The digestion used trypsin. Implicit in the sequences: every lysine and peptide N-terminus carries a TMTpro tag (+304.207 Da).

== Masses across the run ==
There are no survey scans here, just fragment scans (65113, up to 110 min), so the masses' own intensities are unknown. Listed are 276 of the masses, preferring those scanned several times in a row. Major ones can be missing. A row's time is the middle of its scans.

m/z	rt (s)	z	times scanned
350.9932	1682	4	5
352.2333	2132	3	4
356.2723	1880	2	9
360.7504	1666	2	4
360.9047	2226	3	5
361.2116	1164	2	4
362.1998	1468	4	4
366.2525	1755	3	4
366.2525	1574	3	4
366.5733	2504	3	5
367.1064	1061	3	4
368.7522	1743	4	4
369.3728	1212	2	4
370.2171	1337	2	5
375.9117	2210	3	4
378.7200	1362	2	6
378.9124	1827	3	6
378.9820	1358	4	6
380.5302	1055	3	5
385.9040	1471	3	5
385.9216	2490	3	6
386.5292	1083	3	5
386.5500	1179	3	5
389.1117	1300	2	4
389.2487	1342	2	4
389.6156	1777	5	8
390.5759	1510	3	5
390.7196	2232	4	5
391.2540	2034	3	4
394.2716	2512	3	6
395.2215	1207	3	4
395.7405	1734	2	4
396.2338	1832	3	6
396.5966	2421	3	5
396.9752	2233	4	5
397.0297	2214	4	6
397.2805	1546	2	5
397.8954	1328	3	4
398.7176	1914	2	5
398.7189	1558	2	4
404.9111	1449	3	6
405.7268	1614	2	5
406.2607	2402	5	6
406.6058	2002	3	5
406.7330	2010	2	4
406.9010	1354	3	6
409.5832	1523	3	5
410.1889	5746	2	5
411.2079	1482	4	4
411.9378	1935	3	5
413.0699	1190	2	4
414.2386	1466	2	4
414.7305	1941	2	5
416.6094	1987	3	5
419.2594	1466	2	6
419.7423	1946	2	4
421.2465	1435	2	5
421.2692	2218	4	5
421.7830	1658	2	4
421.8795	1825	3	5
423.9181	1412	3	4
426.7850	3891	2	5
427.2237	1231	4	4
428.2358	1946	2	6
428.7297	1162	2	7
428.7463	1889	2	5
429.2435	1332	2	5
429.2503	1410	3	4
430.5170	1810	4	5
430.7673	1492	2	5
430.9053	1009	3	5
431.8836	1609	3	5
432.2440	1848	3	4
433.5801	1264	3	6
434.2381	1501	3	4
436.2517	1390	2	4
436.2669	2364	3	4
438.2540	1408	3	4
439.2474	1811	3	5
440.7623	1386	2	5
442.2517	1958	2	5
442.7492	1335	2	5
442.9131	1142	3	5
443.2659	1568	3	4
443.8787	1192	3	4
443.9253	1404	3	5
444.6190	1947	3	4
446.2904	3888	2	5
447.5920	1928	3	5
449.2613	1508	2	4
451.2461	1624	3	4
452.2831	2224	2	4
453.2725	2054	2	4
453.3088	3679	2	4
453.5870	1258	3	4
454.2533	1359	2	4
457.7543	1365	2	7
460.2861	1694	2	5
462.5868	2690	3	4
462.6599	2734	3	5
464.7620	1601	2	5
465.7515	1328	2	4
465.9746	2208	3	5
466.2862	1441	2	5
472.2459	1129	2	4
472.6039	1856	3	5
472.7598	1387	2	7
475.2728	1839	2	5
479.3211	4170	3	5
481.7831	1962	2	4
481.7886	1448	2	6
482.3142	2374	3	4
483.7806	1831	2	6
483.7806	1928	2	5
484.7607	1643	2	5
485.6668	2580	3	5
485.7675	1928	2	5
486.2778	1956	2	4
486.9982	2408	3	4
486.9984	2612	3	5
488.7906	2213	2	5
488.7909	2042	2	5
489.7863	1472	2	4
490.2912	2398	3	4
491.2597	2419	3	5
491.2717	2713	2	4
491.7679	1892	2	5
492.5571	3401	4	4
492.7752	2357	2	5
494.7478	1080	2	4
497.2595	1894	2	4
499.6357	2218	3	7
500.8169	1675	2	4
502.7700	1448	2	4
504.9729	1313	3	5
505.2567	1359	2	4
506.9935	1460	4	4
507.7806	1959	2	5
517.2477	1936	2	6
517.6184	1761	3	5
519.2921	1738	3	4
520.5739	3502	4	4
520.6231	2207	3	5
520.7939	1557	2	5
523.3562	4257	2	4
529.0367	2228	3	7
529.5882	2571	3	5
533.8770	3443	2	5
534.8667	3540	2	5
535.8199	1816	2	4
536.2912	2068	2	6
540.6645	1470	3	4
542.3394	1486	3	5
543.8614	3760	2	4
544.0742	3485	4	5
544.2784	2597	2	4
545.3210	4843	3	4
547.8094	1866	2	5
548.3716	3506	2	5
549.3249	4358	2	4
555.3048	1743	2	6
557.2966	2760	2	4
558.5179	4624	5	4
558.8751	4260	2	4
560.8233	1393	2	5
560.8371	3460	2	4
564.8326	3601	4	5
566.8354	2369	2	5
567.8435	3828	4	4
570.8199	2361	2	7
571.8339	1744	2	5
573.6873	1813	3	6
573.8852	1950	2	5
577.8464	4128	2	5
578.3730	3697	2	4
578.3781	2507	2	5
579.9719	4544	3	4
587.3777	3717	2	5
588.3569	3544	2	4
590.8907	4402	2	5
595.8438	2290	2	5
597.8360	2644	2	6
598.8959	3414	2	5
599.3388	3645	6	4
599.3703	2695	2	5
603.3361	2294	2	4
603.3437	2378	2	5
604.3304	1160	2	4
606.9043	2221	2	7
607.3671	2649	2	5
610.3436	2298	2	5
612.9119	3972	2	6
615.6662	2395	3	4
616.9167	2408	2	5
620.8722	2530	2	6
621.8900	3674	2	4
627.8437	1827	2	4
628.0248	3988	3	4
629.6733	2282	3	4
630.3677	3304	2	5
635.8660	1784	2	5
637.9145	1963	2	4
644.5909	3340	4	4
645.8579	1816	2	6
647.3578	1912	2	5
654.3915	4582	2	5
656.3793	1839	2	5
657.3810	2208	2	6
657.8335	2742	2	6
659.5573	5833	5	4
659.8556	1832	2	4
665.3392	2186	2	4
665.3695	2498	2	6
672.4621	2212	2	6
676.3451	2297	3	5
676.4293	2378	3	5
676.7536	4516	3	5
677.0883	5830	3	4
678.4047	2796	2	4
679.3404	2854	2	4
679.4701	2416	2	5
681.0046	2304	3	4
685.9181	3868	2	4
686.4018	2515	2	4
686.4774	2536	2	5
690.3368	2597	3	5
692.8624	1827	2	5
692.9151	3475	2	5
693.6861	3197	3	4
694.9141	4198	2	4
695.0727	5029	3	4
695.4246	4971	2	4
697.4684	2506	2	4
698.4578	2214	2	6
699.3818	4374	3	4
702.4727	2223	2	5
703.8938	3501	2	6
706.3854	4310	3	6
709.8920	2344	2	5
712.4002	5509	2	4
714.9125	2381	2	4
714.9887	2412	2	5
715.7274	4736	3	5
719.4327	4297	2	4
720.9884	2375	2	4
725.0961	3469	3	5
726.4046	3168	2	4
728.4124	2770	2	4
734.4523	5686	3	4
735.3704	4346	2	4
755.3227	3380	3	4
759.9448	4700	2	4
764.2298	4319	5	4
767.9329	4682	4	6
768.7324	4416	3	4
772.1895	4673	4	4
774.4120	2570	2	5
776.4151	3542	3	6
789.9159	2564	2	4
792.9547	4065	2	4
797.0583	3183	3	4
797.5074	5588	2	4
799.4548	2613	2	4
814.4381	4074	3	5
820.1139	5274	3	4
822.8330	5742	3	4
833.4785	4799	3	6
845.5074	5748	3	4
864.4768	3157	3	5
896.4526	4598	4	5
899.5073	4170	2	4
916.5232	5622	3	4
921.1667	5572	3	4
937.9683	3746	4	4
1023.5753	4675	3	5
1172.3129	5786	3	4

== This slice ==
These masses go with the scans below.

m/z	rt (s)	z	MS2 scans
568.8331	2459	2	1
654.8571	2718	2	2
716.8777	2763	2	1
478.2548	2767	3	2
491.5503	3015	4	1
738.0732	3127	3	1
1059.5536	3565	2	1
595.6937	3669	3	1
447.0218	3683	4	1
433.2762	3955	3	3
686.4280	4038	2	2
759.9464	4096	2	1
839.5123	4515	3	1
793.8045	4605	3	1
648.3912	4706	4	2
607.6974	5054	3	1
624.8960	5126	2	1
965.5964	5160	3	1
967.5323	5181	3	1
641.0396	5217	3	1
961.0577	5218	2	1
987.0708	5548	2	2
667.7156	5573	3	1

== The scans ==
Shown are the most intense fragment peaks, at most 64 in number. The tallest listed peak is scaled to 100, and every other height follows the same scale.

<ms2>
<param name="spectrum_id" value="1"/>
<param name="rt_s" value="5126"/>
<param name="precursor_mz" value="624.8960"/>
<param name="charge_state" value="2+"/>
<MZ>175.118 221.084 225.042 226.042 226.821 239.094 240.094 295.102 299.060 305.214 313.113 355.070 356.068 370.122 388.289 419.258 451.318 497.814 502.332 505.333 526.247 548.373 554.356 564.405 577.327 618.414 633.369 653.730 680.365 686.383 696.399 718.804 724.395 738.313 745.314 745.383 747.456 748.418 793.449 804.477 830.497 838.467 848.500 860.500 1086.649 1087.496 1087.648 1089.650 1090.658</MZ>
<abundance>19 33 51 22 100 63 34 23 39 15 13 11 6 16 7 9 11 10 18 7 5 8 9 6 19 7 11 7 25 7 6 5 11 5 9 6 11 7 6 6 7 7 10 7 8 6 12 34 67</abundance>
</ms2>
Assignments: y1 175.12 | y4 502.33 | b2 505.33 | b3 618.41 | b4 747.46 | b5 848.50 | b5-H2O 830.50 | tag ion 305.21
Top candidate: SLLETLIR
Conf.: 90%

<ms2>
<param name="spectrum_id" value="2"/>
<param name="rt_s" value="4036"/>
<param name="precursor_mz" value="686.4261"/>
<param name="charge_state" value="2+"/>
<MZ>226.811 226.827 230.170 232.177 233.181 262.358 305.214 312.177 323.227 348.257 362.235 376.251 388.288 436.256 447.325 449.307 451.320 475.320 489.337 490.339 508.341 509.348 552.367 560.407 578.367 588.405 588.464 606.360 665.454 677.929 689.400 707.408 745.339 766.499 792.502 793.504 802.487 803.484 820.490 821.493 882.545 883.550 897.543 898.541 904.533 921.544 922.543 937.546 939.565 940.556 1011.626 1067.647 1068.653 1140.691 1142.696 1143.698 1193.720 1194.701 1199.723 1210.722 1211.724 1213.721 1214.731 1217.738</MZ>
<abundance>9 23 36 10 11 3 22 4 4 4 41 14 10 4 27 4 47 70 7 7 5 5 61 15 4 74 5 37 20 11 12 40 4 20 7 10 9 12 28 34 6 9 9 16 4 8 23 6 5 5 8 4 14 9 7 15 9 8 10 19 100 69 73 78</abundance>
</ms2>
Assignments: y1 451.32 | y2 552.37 | y3 665.45 | y4 766.50 | y5 897.54 | b1 362.24 | b2 475.32 | b3 606.36 | b4 707.41 | b5 820.49 | b6 921.54 | b4-H2O 689.40 | b5-H2O 802.49 | a2 447.33 | a3 578.37 | a5 792.50 | tag ion 305.21
Top candidate: GLMTITK
Conf.: 90%

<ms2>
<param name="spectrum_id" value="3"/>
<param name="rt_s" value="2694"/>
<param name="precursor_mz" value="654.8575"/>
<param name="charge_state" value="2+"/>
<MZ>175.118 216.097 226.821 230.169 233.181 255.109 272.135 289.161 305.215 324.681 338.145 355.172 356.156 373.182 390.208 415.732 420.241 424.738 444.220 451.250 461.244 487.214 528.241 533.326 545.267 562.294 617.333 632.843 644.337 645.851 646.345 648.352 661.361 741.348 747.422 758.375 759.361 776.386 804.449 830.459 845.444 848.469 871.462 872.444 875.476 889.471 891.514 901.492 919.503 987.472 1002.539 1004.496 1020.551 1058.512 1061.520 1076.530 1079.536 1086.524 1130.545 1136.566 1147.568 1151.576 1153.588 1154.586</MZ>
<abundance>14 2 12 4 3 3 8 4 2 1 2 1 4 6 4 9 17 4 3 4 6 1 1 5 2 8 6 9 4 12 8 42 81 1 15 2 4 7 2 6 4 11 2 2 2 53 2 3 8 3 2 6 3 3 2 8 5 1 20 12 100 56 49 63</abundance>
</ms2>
Assignments: y1 175.12 | y2 289.16 | y3 390.21 | y4 461.24 | y5 562.29 | y6 661.36 | y7 776.39 | y8 889.47 | b1 420.24 | b2 533.33 | b3 648.35 | b4 747.42 | b5 848.47 | b6 919.50 | b7 1020.55 | y2-NH3 272.14 | y3-NH3 373.18 | y4-NH3 444.22 | y5-NH3 545.27 | y6-NH3 644.34 | y7-H2O 758.38 | y7-NH3 759.36 | y8-H2O 871.46 | y8-NH3 872.44 | b5-H2O 830.46 | b6-H2O 901.49 | b7-H2O 1002.54 | a6 891.51 | precursor-H2O++ 645.85 | precursor-NH3++ 646.35 | int TN 216.10 | tag ion 305.22
Top candidate: DLDVTATNR
Conf.: 99%

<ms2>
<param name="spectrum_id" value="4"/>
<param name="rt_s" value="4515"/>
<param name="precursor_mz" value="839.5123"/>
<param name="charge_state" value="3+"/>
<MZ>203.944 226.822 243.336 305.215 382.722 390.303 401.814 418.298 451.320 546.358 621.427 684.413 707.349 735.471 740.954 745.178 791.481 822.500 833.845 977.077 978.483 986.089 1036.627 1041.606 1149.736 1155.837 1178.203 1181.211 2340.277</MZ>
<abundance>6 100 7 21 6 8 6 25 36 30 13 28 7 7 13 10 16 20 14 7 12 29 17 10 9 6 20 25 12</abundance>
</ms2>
Assignments: y1 451.32 | y3 621.43 | y4 735.47 | y5 822.50 | y7 1036.63 | y8 1149.74 | y12++ 986.09 | b1 418.30 | b2 546.36 | b6++ 684.41 | b7++ 740.95 | b8++ 791.48 | b12++ 977.08 | y13-NH3++ 1041.61 | a1 390.30 | precursor-NH3+++ 833.85 | tag ion 305.22
Top candidate: LQPYKEITLSNGLK
Conf.: 99%

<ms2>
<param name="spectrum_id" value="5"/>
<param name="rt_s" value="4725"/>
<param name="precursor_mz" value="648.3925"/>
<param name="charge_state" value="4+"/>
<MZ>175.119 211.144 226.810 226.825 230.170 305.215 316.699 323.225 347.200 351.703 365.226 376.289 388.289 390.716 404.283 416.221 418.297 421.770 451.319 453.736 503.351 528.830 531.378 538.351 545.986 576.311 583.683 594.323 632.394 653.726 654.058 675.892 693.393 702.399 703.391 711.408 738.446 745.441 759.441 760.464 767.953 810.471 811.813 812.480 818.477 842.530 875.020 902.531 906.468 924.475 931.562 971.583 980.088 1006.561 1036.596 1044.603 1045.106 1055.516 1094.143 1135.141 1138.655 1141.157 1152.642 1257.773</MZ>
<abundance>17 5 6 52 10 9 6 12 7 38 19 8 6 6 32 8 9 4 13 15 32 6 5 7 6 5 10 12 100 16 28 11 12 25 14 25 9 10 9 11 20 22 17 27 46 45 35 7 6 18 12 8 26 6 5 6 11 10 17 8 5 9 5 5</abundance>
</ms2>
Assignments: y1 175.12 | y6 702.40 | y6++ 351.70 | y9++ 675.89 | y10++ 711.41 | y11++ 767.95 | y12++ 818.48 | y12+++ 545.99 | y13++ 875.02 | y13+++ 583.68 | y14++ 931.56 | y15++ 980.09 | y15+++ 653.73 | y16++ 1044.60 | y17++ 1094.14 | b1 404.28 | b2 503.35 | b3 632.39 | b5 842.53 | y11-NH3++ 759.44 | y15-NH3++ 971.58 | a1 376.29 | int PL 211.14 | tag ion 305.22 | y15+++ M+1 654.06 | y16++ M+1 1045.11
Top candidate: VVEPLITLAKTDSVANRR
Conf.: 99%

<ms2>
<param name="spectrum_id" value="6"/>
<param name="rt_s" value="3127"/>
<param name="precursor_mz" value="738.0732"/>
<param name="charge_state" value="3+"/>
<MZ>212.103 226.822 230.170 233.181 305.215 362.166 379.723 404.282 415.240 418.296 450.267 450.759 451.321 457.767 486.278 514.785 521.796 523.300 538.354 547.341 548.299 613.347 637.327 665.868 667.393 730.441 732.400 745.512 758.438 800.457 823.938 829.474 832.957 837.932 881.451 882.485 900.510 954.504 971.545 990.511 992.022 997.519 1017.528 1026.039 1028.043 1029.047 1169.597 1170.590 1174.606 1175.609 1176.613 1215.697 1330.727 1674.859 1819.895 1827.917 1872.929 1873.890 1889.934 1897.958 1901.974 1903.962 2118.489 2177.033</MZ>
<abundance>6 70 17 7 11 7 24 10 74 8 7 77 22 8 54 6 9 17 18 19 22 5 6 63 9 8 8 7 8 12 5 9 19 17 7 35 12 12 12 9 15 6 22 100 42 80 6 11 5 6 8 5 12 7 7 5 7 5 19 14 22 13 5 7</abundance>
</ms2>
Assignments: y1 451.32 | y2 538.35 | y3 667.39 | y5 882.49 | y6 997.52 | y12++ 832.96 | b3 548.30 | b7++ 523.30 | b9 1215.70 | b10 1330.73 | b10++ 665.87 | b13 1674.86 | b13++ 837.93 | b14++ 881.45 | b5-NH3 800.46 | b6-NH3++ 450.27 | b7-NH3++ 514.79 | precursor-NH3+++ 732.40 | tag ion 305.22
Top candidate: GGELRVEVADTNESK
Conf.: 99%

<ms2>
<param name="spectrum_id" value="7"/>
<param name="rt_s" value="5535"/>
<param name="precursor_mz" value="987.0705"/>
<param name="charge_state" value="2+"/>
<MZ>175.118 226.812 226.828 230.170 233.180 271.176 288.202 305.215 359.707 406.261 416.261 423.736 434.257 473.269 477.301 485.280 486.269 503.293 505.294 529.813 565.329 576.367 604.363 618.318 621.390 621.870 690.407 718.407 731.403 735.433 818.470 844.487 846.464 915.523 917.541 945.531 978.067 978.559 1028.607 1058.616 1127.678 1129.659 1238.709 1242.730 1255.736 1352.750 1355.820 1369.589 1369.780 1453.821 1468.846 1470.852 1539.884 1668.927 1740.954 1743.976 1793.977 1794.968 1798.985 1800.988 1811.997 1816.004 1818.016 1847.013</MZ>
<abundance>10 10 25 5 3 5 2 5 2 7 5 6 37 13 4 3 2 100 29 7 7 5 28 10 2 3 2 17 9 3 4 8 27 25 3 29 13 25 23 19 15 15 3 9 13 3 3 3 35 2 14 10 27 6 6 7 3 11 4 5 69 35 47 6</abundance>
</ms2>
Assignments: y1 175.12 | y2 288.20 | y4 416.26 | y5 503.29 | y6 618.32 | y7 731.40 | y8 844.49 | y9 915.52 | y10 1028.61 | y11 1127.68 | y12 1255.74 | y13 1369.78 | y14 1468.85 | y15 1539.88 | b1 434.26 | b2 505.29 | b3 604.36 | b4 718.41 | b5 846.46 | b6 945.53 | b7 1058.62 | b8 1129.66 | b9 1242.73 | b10 1355.82 | b11 1470.85 | y2-NH3 271.18 | y5-H2O 485.28 | y5-NH3 486.27 | y12-NH3 1238.71 | y13-NH3 1352.75 | b11-NH3 1453.82 | a1 406.26 | a2 477.30 | a3 576.37 | a4 690.41 | a5 818.47 | a6 917.54 | precursor-H2O++ 978.07 | precursor-NH3++ 978.56 | tag ion 305.22
Top candidate: EAVNQVIALLDSGALR
Conf.: 99%

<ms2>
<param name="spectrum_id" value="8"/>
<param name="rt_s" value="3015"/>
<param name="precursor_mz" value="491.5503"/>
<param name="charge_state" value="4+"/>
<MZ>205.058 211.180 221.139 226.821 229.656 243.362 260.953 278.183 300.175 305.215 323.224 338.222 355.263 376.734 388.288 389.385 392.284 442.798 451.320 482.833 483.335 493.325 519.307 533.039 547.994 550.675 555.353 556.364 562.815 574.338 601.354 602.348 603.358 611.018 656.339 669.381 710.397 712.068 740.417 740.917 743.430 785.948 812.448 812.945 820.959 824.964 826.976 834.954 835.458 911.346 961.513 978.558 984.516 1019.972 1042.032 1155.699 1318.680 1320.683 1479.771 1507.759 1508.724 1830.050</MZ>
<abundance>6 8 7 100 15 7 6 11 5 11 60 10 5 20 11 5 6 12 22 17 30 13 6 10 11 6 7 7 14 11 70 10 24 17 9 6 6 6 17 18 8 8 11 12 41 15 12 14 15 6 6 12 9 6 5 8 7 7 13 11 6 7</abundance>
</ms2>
Assignments: nothing assigned
Top candidate: unidentified

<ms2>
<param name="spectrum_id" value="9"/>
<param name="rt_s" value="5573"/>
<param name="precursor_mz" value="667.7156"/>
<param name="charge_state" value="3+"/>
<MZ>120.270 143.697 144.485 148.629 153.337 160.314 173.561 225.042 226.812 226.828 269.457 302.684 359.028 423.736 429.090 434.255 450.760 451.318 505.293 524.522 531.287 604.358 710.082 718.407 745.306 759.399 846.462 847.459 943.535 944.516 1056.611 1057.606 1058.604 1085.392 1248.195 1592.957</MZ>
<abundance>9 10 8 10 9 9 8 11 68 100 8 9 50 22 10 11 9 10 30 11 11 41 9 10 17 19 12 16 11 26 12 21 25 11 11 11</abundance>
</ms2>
Compared with scan 7, the neutral mass is about 28.00 Da heavier. Shared peaks include that scan's b1, b2, b3, b4, b5 and b7. Moved by the same mass: scan 7's y5 to 531.29, y7 to 759.40, y9 to 943.54, y10 to 1056.61.
Assignments: y5 531.29 | y7 759.40 | y9 943.54 | y10 1056.61 | b1 434.26 | b2 505.29 | b3 604.36 | b4 718.41 | b5 846.46 | b7 1058.60
Top candidate: EAVNQVIALLDS[Formyl]GALR
Conf.: 85%

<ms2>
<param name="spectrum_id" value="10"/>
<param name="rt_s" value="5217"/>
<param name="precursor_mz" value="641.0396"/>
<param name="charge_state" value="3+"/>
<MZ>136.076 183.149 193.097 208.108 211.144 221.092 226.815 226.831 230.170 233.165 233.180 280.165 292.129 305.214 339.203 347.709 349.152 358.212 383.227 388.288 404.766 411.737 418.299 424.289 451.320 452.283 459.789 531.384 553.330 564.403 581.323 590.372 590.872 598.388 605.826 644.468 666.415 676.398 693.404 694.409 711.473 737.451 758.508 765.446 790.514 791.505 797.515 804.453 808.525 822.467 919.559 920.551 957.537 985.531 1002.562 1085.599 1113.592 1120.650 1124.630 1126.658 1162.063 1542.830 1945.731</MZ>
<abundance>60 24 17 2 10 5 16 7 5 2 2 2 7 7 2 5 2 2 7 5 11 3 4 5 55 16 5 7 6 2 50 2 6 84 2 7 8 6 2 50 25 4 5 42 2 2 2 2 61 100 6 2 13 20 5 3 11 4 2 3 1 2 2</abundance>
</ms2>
Assignments: y1 451.32 | y2 598.39 | y3 711.47 | y4 808.53 | y4++ 404.77 | b1 452.28 | b2 581.32 | b3 694.41 | b4 765.45 | b5 822.47 | b6 985.53 | b7 1113.59 | y4-H2O 790.51 | y4-NH3 791.51 | y5-NH3 919.56 | b3-H2O 676.40 | b5-H2O 804.45 | a1 424.29 | a2 553.33 | a3 666.42 | a4 737.45 | a6 957.54 | a7 1085.60 | int PL-CO 183.15 | int GY-CO 193.10 | int PL 211.14 | int GY 221.09 | int YQ 292.13 | int QPL 339.20 | int GYQ 349.15 | int PLF 358.21 | imm(Y) 136.08 | tag ion 305.21
Top candidate: FELAGYQPLFK
Conf.: 99%

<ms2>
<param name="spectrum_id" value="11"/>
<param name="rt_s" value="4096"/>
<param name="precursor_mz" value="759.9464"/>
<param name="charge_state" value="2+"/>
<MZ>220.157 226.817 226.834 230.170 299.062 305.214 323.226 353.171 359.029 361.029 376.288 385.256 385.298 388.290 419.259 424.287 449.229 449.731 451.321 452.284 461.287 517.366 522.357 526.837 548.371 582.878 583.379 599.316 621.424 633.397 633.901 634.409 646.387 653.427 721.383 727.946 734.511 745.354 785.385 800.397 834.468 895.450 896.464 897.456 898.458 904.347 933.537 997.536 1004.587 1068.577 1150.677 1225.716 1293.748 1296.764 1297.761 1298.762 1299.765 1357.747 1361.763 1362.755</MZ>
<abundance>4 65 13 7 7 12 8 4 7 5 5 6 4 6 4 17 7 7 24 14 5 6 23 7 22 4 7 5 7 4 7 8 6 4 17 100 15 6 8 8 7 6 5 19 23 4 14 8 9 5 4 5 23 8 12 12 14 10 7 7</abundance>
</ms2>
Assignments: y1 451.32 | y2 522.36 | y3 621.42 | y4 734.51 | b1 452.28 | b2 599.32 | b4 785.39 | b5 898.46 | b6 997.54 | b7 1068.58 | b4-CH4SO 721.38 | b5-CH4SO 834.47 | b6-CH4SO 933.54 | a1 424.29 | precursor-CH4SO++ 727.95 | tag ion 305.21
Top candidate: FM[Oxidation]ADLVAK
Conf.: 99%

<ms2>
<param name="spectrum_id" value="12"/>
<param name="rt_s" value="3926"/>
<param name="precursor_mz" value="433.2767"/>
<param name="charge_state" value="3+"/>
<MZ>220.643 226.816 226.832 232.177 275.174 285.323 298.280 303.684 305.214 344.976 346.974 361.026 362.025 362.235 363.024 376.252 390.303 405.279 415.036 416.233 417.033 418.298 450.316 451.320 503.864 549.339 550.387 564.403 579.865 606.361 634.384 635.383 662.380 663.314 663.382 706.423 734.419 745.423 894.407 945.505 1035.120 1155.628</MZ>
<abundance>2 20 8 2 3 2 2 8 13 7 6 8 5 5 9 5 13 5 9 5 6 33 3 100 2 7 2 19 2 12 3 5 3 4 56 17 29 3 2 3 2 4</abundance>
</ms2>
Assignments: y1 451.32 | y2 564.40 | b1 418.30 | b2 549.34 | b3 606.36 | b4 663.38 | b5 734.42 | a1 390.30 | a4 635.38 | a5 706.42 | tag ion 305.21
Top candidate: IMGGALK
Conf.: 99%

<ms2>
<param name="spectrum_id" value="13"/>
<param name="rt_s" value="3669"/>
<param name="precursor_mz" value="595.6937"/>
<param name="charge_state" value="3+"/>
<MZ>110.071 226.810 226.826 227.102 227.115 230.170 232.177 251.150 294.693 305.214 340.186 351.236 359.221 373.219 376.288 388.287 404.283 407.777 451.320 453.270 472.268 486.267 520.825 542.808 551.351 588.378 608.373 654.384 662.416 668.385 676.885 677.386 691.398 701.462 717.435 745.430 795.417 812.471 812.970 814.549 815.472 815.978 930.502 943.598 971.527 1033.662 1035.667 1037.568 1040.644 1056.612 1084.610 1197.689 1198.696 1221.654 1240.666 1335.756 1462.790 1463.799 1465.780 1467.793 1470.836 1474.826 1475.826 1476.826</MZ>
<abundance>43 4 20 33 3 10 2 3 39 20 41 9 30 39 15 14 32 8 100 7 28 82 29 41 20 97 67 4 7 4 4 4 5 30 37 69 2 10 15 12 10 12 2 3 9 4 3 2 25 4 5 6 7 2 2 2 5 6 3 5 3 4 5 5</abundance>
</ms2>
Assignments: y1 451.32 | y2 588.38 | y2++ 294.69 | y3 701.46 | y3++ 351.24 | y4 814.55 | y4++ 407.78 | y5 943.60 | y6 1040.64 | y6++ 520.83 | y9++ 691.40 | b1 404.28 | b2 551.35 | b3 608.37 | b4 745.43 | b4++ 373.22 | b6 971.53 | b6++ 486.27 | b7 1084.61 | b7++ 542.81 | b8 1197.69 | a1 376.29 | a4 717.44 | a7 1056.61 | int PE 227.10 | int LH 251.15 | int PEL 340.19 | int PELL 453.27 | imm(H) 110.07 | tag ion 305.21 | b8 M+1 1198.70
Top candidate: VFGHPELLHK
Conf.: 99%

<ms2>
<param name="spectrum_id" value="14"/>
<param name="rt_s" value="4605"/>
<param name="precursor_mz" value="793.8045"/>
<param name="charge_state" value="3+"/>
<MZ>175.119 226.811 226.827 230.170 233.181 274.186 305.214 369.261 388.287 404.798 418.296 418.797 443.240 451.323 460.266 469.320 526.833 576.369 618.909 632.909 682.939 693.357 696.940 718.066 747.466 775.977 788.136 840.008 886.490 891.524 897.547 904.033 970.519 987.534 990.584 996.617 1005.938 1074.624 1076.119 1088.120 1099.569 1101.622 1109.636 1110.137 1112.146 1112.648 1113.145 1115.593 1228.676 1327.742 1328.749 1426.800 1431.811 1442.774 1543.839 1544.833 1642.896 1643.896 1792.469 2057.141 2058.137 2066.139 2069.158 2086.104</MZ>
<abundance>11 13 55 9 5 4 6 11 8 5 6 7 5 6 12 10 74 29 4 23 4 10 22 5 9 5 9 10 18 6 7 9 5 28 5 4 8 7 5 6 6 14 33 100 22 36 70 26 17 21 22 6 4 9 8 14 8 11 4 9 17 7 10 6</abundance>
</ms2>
Assignments: y1 175.12 | y2 274.19 | y3 460.27 | y7 886.49 | y8 987.53 | y9 1115.59 | y10 1228.68 | y11 1327.74 | y12 1442.77 | y13 1543.84 | y14 1642.90 | b1++ 369.26 | b2++ 418.80 | b3++ 469.32 | b4++ 526.83 | b5++ 576.37 | b6++ 632.91 | b7++ 696.94 | b8++ 747.47 | b9++ 775.98 | b10++ 840.01 | b11++ 904.03 | y3-NH3 443.24 | y8-NH3 970.52 | precursor-NH3+++ 788.14 | tag ion 305.21 | y11 M+1 1328.75 | y13 M+1 1544.83 | y14 M+1 1643.90
Top candidate: KVTDVLQTGQQIWVR
Conf.: 99%

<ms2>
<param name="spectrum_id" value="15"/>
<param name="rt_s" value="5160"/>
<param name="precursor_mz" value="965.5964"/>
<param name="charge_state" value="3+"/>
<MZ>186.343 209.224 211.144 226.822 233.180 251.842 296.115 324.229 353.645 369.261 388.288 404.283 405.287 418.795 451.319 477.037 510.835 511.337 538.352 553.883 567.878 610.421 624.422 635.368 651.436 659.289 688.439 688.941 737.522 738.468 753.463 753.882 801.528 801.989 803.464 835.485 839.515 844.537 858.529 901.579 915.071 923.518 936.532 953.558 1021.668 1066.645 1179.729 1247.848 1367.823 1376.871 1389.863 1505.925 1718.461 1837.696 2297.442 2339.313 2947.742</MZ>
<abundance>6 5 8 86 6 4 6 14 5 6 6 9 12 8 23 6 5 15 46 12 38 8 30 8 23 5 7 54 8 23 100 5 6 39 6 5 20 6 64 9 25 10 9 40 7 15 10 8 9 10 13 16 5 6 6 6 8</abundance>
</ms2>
Assignments: y1 451.32 | y2 538.35 | y3 651.44 | y4 738.47 | y5 839.52 | y6 953.56 | y7 1066.65 | y8 1179.73 | y10 1389.86 | b1 737.52 | b1++ 369.26 | b2++ 418.80 | b4 1021.67 | b4++ 511.34 | b5++ 567.88 | b6++ 624.42 | b7 1376.87 | b7++ 688.94 | b8 1505.93 | b8++ 753.46 | b9++ 801.99 | b10++ 858.53 | b11++ 915.07 | y6-NH3 936.53 | int PL 211.14 | int PLL 324.23
Top candidate: KVGQILEEPLLINTSLSK
Conf.: 99%

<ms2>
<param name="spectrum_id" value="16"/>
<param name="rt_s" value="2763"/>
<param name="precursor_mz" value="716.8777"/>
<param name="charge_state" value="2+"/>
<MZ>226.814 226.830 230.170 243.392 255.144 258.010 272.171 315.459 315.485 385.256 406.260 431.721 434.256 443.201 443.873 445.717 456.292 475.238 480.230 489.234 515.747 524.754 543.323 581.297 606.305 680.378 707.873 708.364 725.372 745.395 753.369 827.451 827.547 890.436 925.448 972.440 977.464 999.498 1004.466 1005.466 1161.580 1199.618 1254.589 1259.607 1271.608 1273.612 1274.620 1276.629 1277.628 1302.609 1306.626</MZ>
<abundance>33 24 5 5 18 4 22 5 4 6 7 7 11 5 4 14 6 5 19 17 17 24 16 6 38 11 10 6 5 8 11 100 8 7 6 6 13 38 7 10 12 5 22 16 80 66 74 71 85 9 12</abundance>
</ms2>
Assignments: y2 272.17 | y3 385.26 | y4 456.29 | y5 543.32 | y6 680.38 | y7 827.45 | y9 999.50 | b1 434.26 | b3 606.31 | b4 753.37 | b5 890.44 | b5++ 445.72 | b6 977.46 | b6++ 489.23 | b7++ 524.75 | b8 1161.58 | b8++ 581.30 | y2-NH3 255.14 | y8-NH3 925.45 | b6-H2O++ 480.23 | b7-H2O++ 515.75 | a1 406.26 | a4 725.37 | precursor-H2O++ 707.87 | precursor-NH3++ 708.36 | int FHSA 443.20
Top candidate: EGDFHSALPR
Conf.: 99%

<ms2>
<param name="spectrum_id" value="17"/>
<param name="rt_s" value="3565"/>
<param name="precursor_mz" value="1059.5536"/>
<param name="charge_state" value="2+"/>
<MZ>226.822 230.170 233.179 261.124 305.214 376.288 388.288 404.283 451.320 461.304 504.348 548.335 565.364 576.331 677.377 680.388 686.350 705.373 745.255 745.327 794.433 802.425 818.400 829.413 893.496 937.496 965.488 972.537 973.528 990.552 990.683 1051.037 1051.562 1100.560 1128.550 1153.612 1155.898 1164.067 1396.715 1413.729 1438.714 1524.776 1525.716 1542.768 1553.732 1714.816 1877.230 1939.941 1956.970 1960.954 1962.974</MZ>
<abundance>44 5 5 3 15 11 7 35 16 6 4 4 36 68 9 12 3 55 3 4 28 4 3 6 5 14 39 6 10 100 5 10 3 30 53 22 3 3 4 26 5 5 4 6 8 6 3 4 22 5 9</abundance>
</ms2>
Assignments: y1 451.32 | y2 565.36 | y3 680.39 | y4 794.43 | y5 893.50 | y6 990.55 | y7 1153.61 | y9 1413.73 | y10 1542.77 | y11++ 829.41 | y12 1714.82 | b1 404.28 | b2 461.30 | b3 576.33 | b4 705.37 | b5 802.43 | b6 965.49 | b7 1128.55 | b10 1438.71 | b11 1553.73 | y6-H2O 972.54 | y6-NH3 973.53 | y9-NH3 1396.72 | y10-H2O 1524.78 | a1 376.29 | a3 548.34 | a4 677.38 | a6 937.50 | a7 1100.56 | precursor-NH3++ 1051.04 | int PY 261.12 | tag ion 305.21
Top candidate: VGDEPYYPVNDNK
Conf.: 99%

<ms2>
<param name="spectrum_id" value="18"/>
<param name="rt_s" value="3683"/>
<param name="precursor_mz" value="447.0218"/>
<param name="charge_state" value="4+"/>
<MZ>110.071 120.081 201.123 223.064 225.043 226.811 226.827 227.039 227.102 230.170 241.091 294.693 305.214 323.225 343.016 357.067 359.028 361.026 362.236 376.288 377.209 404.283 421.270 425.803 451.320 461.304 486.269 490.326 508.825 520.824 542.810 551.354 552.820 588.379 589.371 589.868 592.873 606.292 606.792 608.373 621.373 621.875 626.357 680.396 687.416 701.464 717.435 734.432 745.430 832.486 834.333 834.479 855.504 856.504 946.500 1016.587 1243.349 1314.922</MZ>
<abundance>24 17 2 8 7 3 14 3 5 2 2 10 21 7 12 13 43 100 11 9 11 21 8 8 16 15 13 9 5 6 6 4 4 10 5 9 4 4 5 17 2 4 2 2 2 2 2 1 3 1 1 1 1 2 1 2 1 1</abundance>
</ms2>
The same neutral mass as scan 13, at another charge and at about the same time. Shared peaks include that scan's b4, b6++, b7++, y1, y2, y2++, y3 and y6++.
Assignments: y1 451.32 | y2 588.38 | y2++ 294.69 | y3 701.46 | y6++ 520.82 | b1 404.28 | b2 551.35 | b3 608.37 | b4 745.43 | b6++ 486.27 | b7++ 542.81 | a1 376.29 | a4 717.44 | imm(H) 110.07 | imm(F) 120.08 | tag ion 305.21
Top candidate: VFGHPELLHK
Conf.: 99%

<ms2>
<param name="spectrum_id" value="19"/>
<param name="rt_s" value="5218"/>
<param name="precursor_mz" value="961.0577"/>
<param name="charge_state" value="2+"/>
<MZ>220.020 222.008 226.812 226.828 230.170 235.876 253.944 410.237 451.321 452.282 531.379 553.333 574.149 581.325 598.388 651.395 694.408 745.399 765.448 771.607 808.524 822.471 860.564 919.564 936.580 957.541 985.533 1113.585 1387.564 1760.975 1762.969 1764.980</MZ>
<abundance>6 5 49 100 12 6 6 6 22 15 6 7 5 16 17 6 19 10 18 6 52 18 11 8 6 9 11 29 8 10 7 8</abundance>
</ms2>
The same neutral mass as scan 10, in a different charge state and at about the same time. Recurring here: that scan's b3, b4, b5, b6, b7, y1, y2 and y4.
Assignments: y1 451.32 | y2 598.39 | y4 808.52 | y5 936.58 | b1 452.28 | b2 581.33 | b3 694.41 | b4 765.45 | b5 822.47 | b6 985.53 | b7 1113.59 | y5-NH3 919.56 | a2 553.33 | a6 957.54
Top candidate: FELAGYQPLFK
Conf.: 99%

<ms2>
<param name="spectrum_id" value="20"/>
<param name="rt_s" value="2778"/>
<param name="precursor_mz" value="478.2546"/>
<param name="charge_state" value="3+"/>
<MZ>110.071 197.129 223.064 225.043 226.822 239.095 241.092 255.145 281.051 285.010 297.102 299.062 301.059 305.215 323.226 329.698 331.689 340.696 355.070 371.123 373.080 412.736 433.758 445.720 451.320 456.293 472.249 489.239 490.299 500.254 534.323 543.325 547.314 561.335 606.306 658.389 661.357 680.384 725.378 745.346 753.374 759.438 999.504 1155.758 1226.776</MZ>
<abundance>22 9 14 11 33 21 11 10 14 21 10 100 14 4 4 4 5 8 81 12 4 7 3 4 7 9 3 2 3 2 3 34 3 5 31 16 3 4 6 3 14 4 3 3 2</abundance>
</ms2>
The same neutral mass as scan 16, in a different charge state and at about the same time. Shared peaks include scan 16's b3, b4, b5++, b6++, y4, y5, y6 and y9.
Assignments: y4 456.29 | y5 543.33 | y6 680.38 | y6++ 340.70 | y9 999.50 | y9++ 500.25 | b3 606.31 | b4 753.37 | b5++ 445.72 | b6++ 489.24 | y2-NH3 255.15 | y6-H2O++ 331.69 | a4 725.38 | precursor-H2O+++ 472.25 | imm(H) 110.07 | tag ion 305.22
Top candidate: EGDFHSALPR
Conf.: 99%

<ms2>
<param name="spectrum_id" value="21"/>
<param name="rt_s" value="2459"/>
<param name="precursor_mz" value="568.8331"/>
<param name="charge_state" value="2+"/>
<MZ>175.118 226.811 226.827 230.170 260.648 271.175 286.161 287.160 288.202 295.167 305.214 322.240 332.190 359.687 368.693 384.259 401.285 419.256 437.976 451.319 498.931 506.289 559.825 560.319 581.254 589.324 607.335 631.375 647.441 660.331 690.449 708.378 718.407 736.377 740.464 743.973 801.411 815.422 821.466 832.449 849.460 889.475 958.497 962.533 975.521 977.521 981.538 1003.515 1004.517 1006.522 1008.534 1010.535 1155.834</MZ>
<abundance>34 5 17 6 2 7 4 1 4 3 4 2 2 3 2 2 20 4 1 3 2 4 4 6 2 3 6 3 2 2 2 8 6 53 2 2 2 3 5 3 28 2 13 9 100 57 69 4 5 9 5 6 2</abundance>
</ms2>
Assignments: y1 175.12 | y2 288.20 | y3 401.29 | y5 631.38 | y6 718.41 | b1 419.26 | b2 506.29 | b3 607.34 | b4 736.38 | b5 849.46 | y2-NH3 271.18 | y3-NH3 384.26 | b3-H2O 589.32 | a4 708.38 | a5 821.47 | precursor-H2O++ 559.83 | precursor-NH3++ 560.32 | tag ion 305.21
Top candidate: NSTEIIR
Conf.: 99%

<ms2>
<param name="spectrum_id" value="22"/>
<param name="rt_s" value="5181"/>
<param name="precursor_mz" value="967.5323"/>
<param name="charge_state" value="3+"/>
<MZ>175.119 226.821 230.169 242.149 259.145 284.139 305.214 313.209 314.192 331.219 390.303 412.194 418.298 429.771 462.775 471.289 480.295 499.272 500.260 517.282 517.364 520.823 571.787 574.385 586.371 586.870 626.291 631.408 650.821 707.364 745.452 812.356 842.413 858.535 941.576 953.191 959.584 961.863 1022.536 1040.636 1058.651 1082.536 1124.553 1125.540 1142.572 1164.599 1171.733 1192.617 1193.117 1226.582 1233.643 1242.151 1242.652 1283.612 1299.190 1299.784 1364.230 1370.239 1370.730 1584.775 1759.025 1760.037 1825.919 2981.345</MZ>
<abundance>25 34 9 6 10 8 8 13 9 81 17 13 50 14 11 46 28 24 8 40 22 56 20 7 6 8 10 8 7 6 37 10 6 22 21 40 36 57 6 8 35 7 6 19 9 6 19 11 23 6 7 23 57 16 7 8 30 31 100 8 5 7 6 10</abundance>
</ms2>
Assignments: y1 175.12 | y2 331.22 | y4 517.28 | y4++ 259.15 | y9 1142.57 | y9++ 571.79 | y11++ 650.82 | y12++ 707.36 | y22++ 1192.62 | y23++ 1242.15 | b1 418.30 | b2 517.36 | b3 574.39 | b4 631.41 | b5 745.45 | b6 858.54 | b7 959.58 | b8 1058.65 | b9 1171.73 | b10 1299.78 | b15 1759.03 | y2-H2O 313.21 | y2-NH3 314.19 | y4-H2O 499.27 | y4-NH3 500.26 | y7-NH3 842.41 | y9-H2O 1124.55 | y9-NH3 1125.54 | y10-NH3 1226.58 | y11-NH3 1283.61 | y14-NH3 1584.78 | y16-NH3 1825.92 | y23-NH3++ 1233.64 | b7-H2O 941.58 | b8-H2O 1040.64 | a1 390.30 | precursor-NH3+++ 961.86 | int LQ 242.15 | int PW 284.14 | int PWQ 412.19 | int PWQVD 626.29 | tag ion 305.21 | y22++ M+1 1193.12 | y23++ M+1 1242.65 | b15 M+1 1760.04
Top candidate: IVGGNLTVLQSTLGTPWQVDADRR
Conf.: 99%

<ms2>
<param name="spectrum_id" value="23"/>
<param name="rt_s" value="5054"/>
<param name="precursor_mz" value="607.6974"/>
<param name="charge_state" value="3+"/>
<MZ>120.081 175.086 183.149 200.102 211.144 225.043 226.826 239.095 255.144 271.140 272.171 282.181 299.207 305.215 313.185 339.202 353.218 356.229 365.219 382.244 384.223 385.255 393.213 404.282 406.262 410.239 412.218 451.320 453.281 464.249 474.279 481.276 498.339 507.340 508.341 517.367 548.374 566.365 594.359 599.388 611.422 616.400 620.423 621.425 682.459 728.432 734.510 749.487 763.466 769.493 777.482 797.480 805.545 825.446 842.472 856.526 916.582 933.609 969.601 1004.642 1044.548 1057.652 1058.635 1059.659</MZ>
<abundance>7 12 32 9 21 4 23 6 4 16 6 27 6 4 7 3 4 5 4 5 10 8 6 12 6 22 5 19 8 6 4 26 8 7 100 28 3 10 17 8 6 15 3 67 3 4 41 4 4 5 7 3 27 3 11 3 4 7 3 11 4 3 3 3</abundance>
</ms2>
Assignments: y2 272.17 | y3 385.26 | y4 498.34 | y5 611.42 | y6 682.46 | y7 769.49 | y8 856.53 | b1 406.26 | b3 616.40 | b4 763.47 | y2-NH3 255.14 | imm(F) 120.08 | tag ion 305.22
Top candidate: TPLFTTSSAIIIPR
Conf.: 90%

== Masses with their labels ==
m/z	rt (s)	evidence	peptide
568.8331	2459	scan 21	NSTEIIR
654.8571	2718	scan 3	DLDVTATNR
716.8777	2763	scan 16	EGDFHSALPR
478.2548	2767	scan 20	EGDFHSALPR
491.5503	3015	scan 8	unlabelled
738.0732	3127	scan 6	GGELRVEVADTNESK
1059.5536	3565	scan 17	VGDEPYYPVNDNK
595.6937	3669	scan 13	VFGHPELLHK
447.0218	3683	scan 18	VFGHPELLHK
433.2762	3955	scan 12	IMGGALK
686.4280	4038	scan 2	GLMTITK
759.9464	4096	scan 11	FM[Oxidation]ADLVAK
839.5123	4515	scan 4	LQPYKEITLSNGLK
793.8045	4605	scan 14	KVTDVLQTGQQIWVR
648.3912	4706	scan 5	VVEPLITLAKTDSVANRR
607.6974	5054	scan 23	TPLFTTSSAIIIPR
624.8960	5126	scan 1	SLLETLIR
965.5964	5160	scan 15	KVGQILEEPLLINTSLSK
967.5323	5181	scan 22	IVGGNLTVLQSTLGTPWQVDADRR
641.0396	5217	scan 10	FELAGYQPLFK
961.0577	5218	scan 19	FELAGYQPLFK
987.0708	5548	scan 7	EAVNQVIALLDSGALR
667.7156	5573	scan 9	EAVNQVIALLDS[Formyl]GALR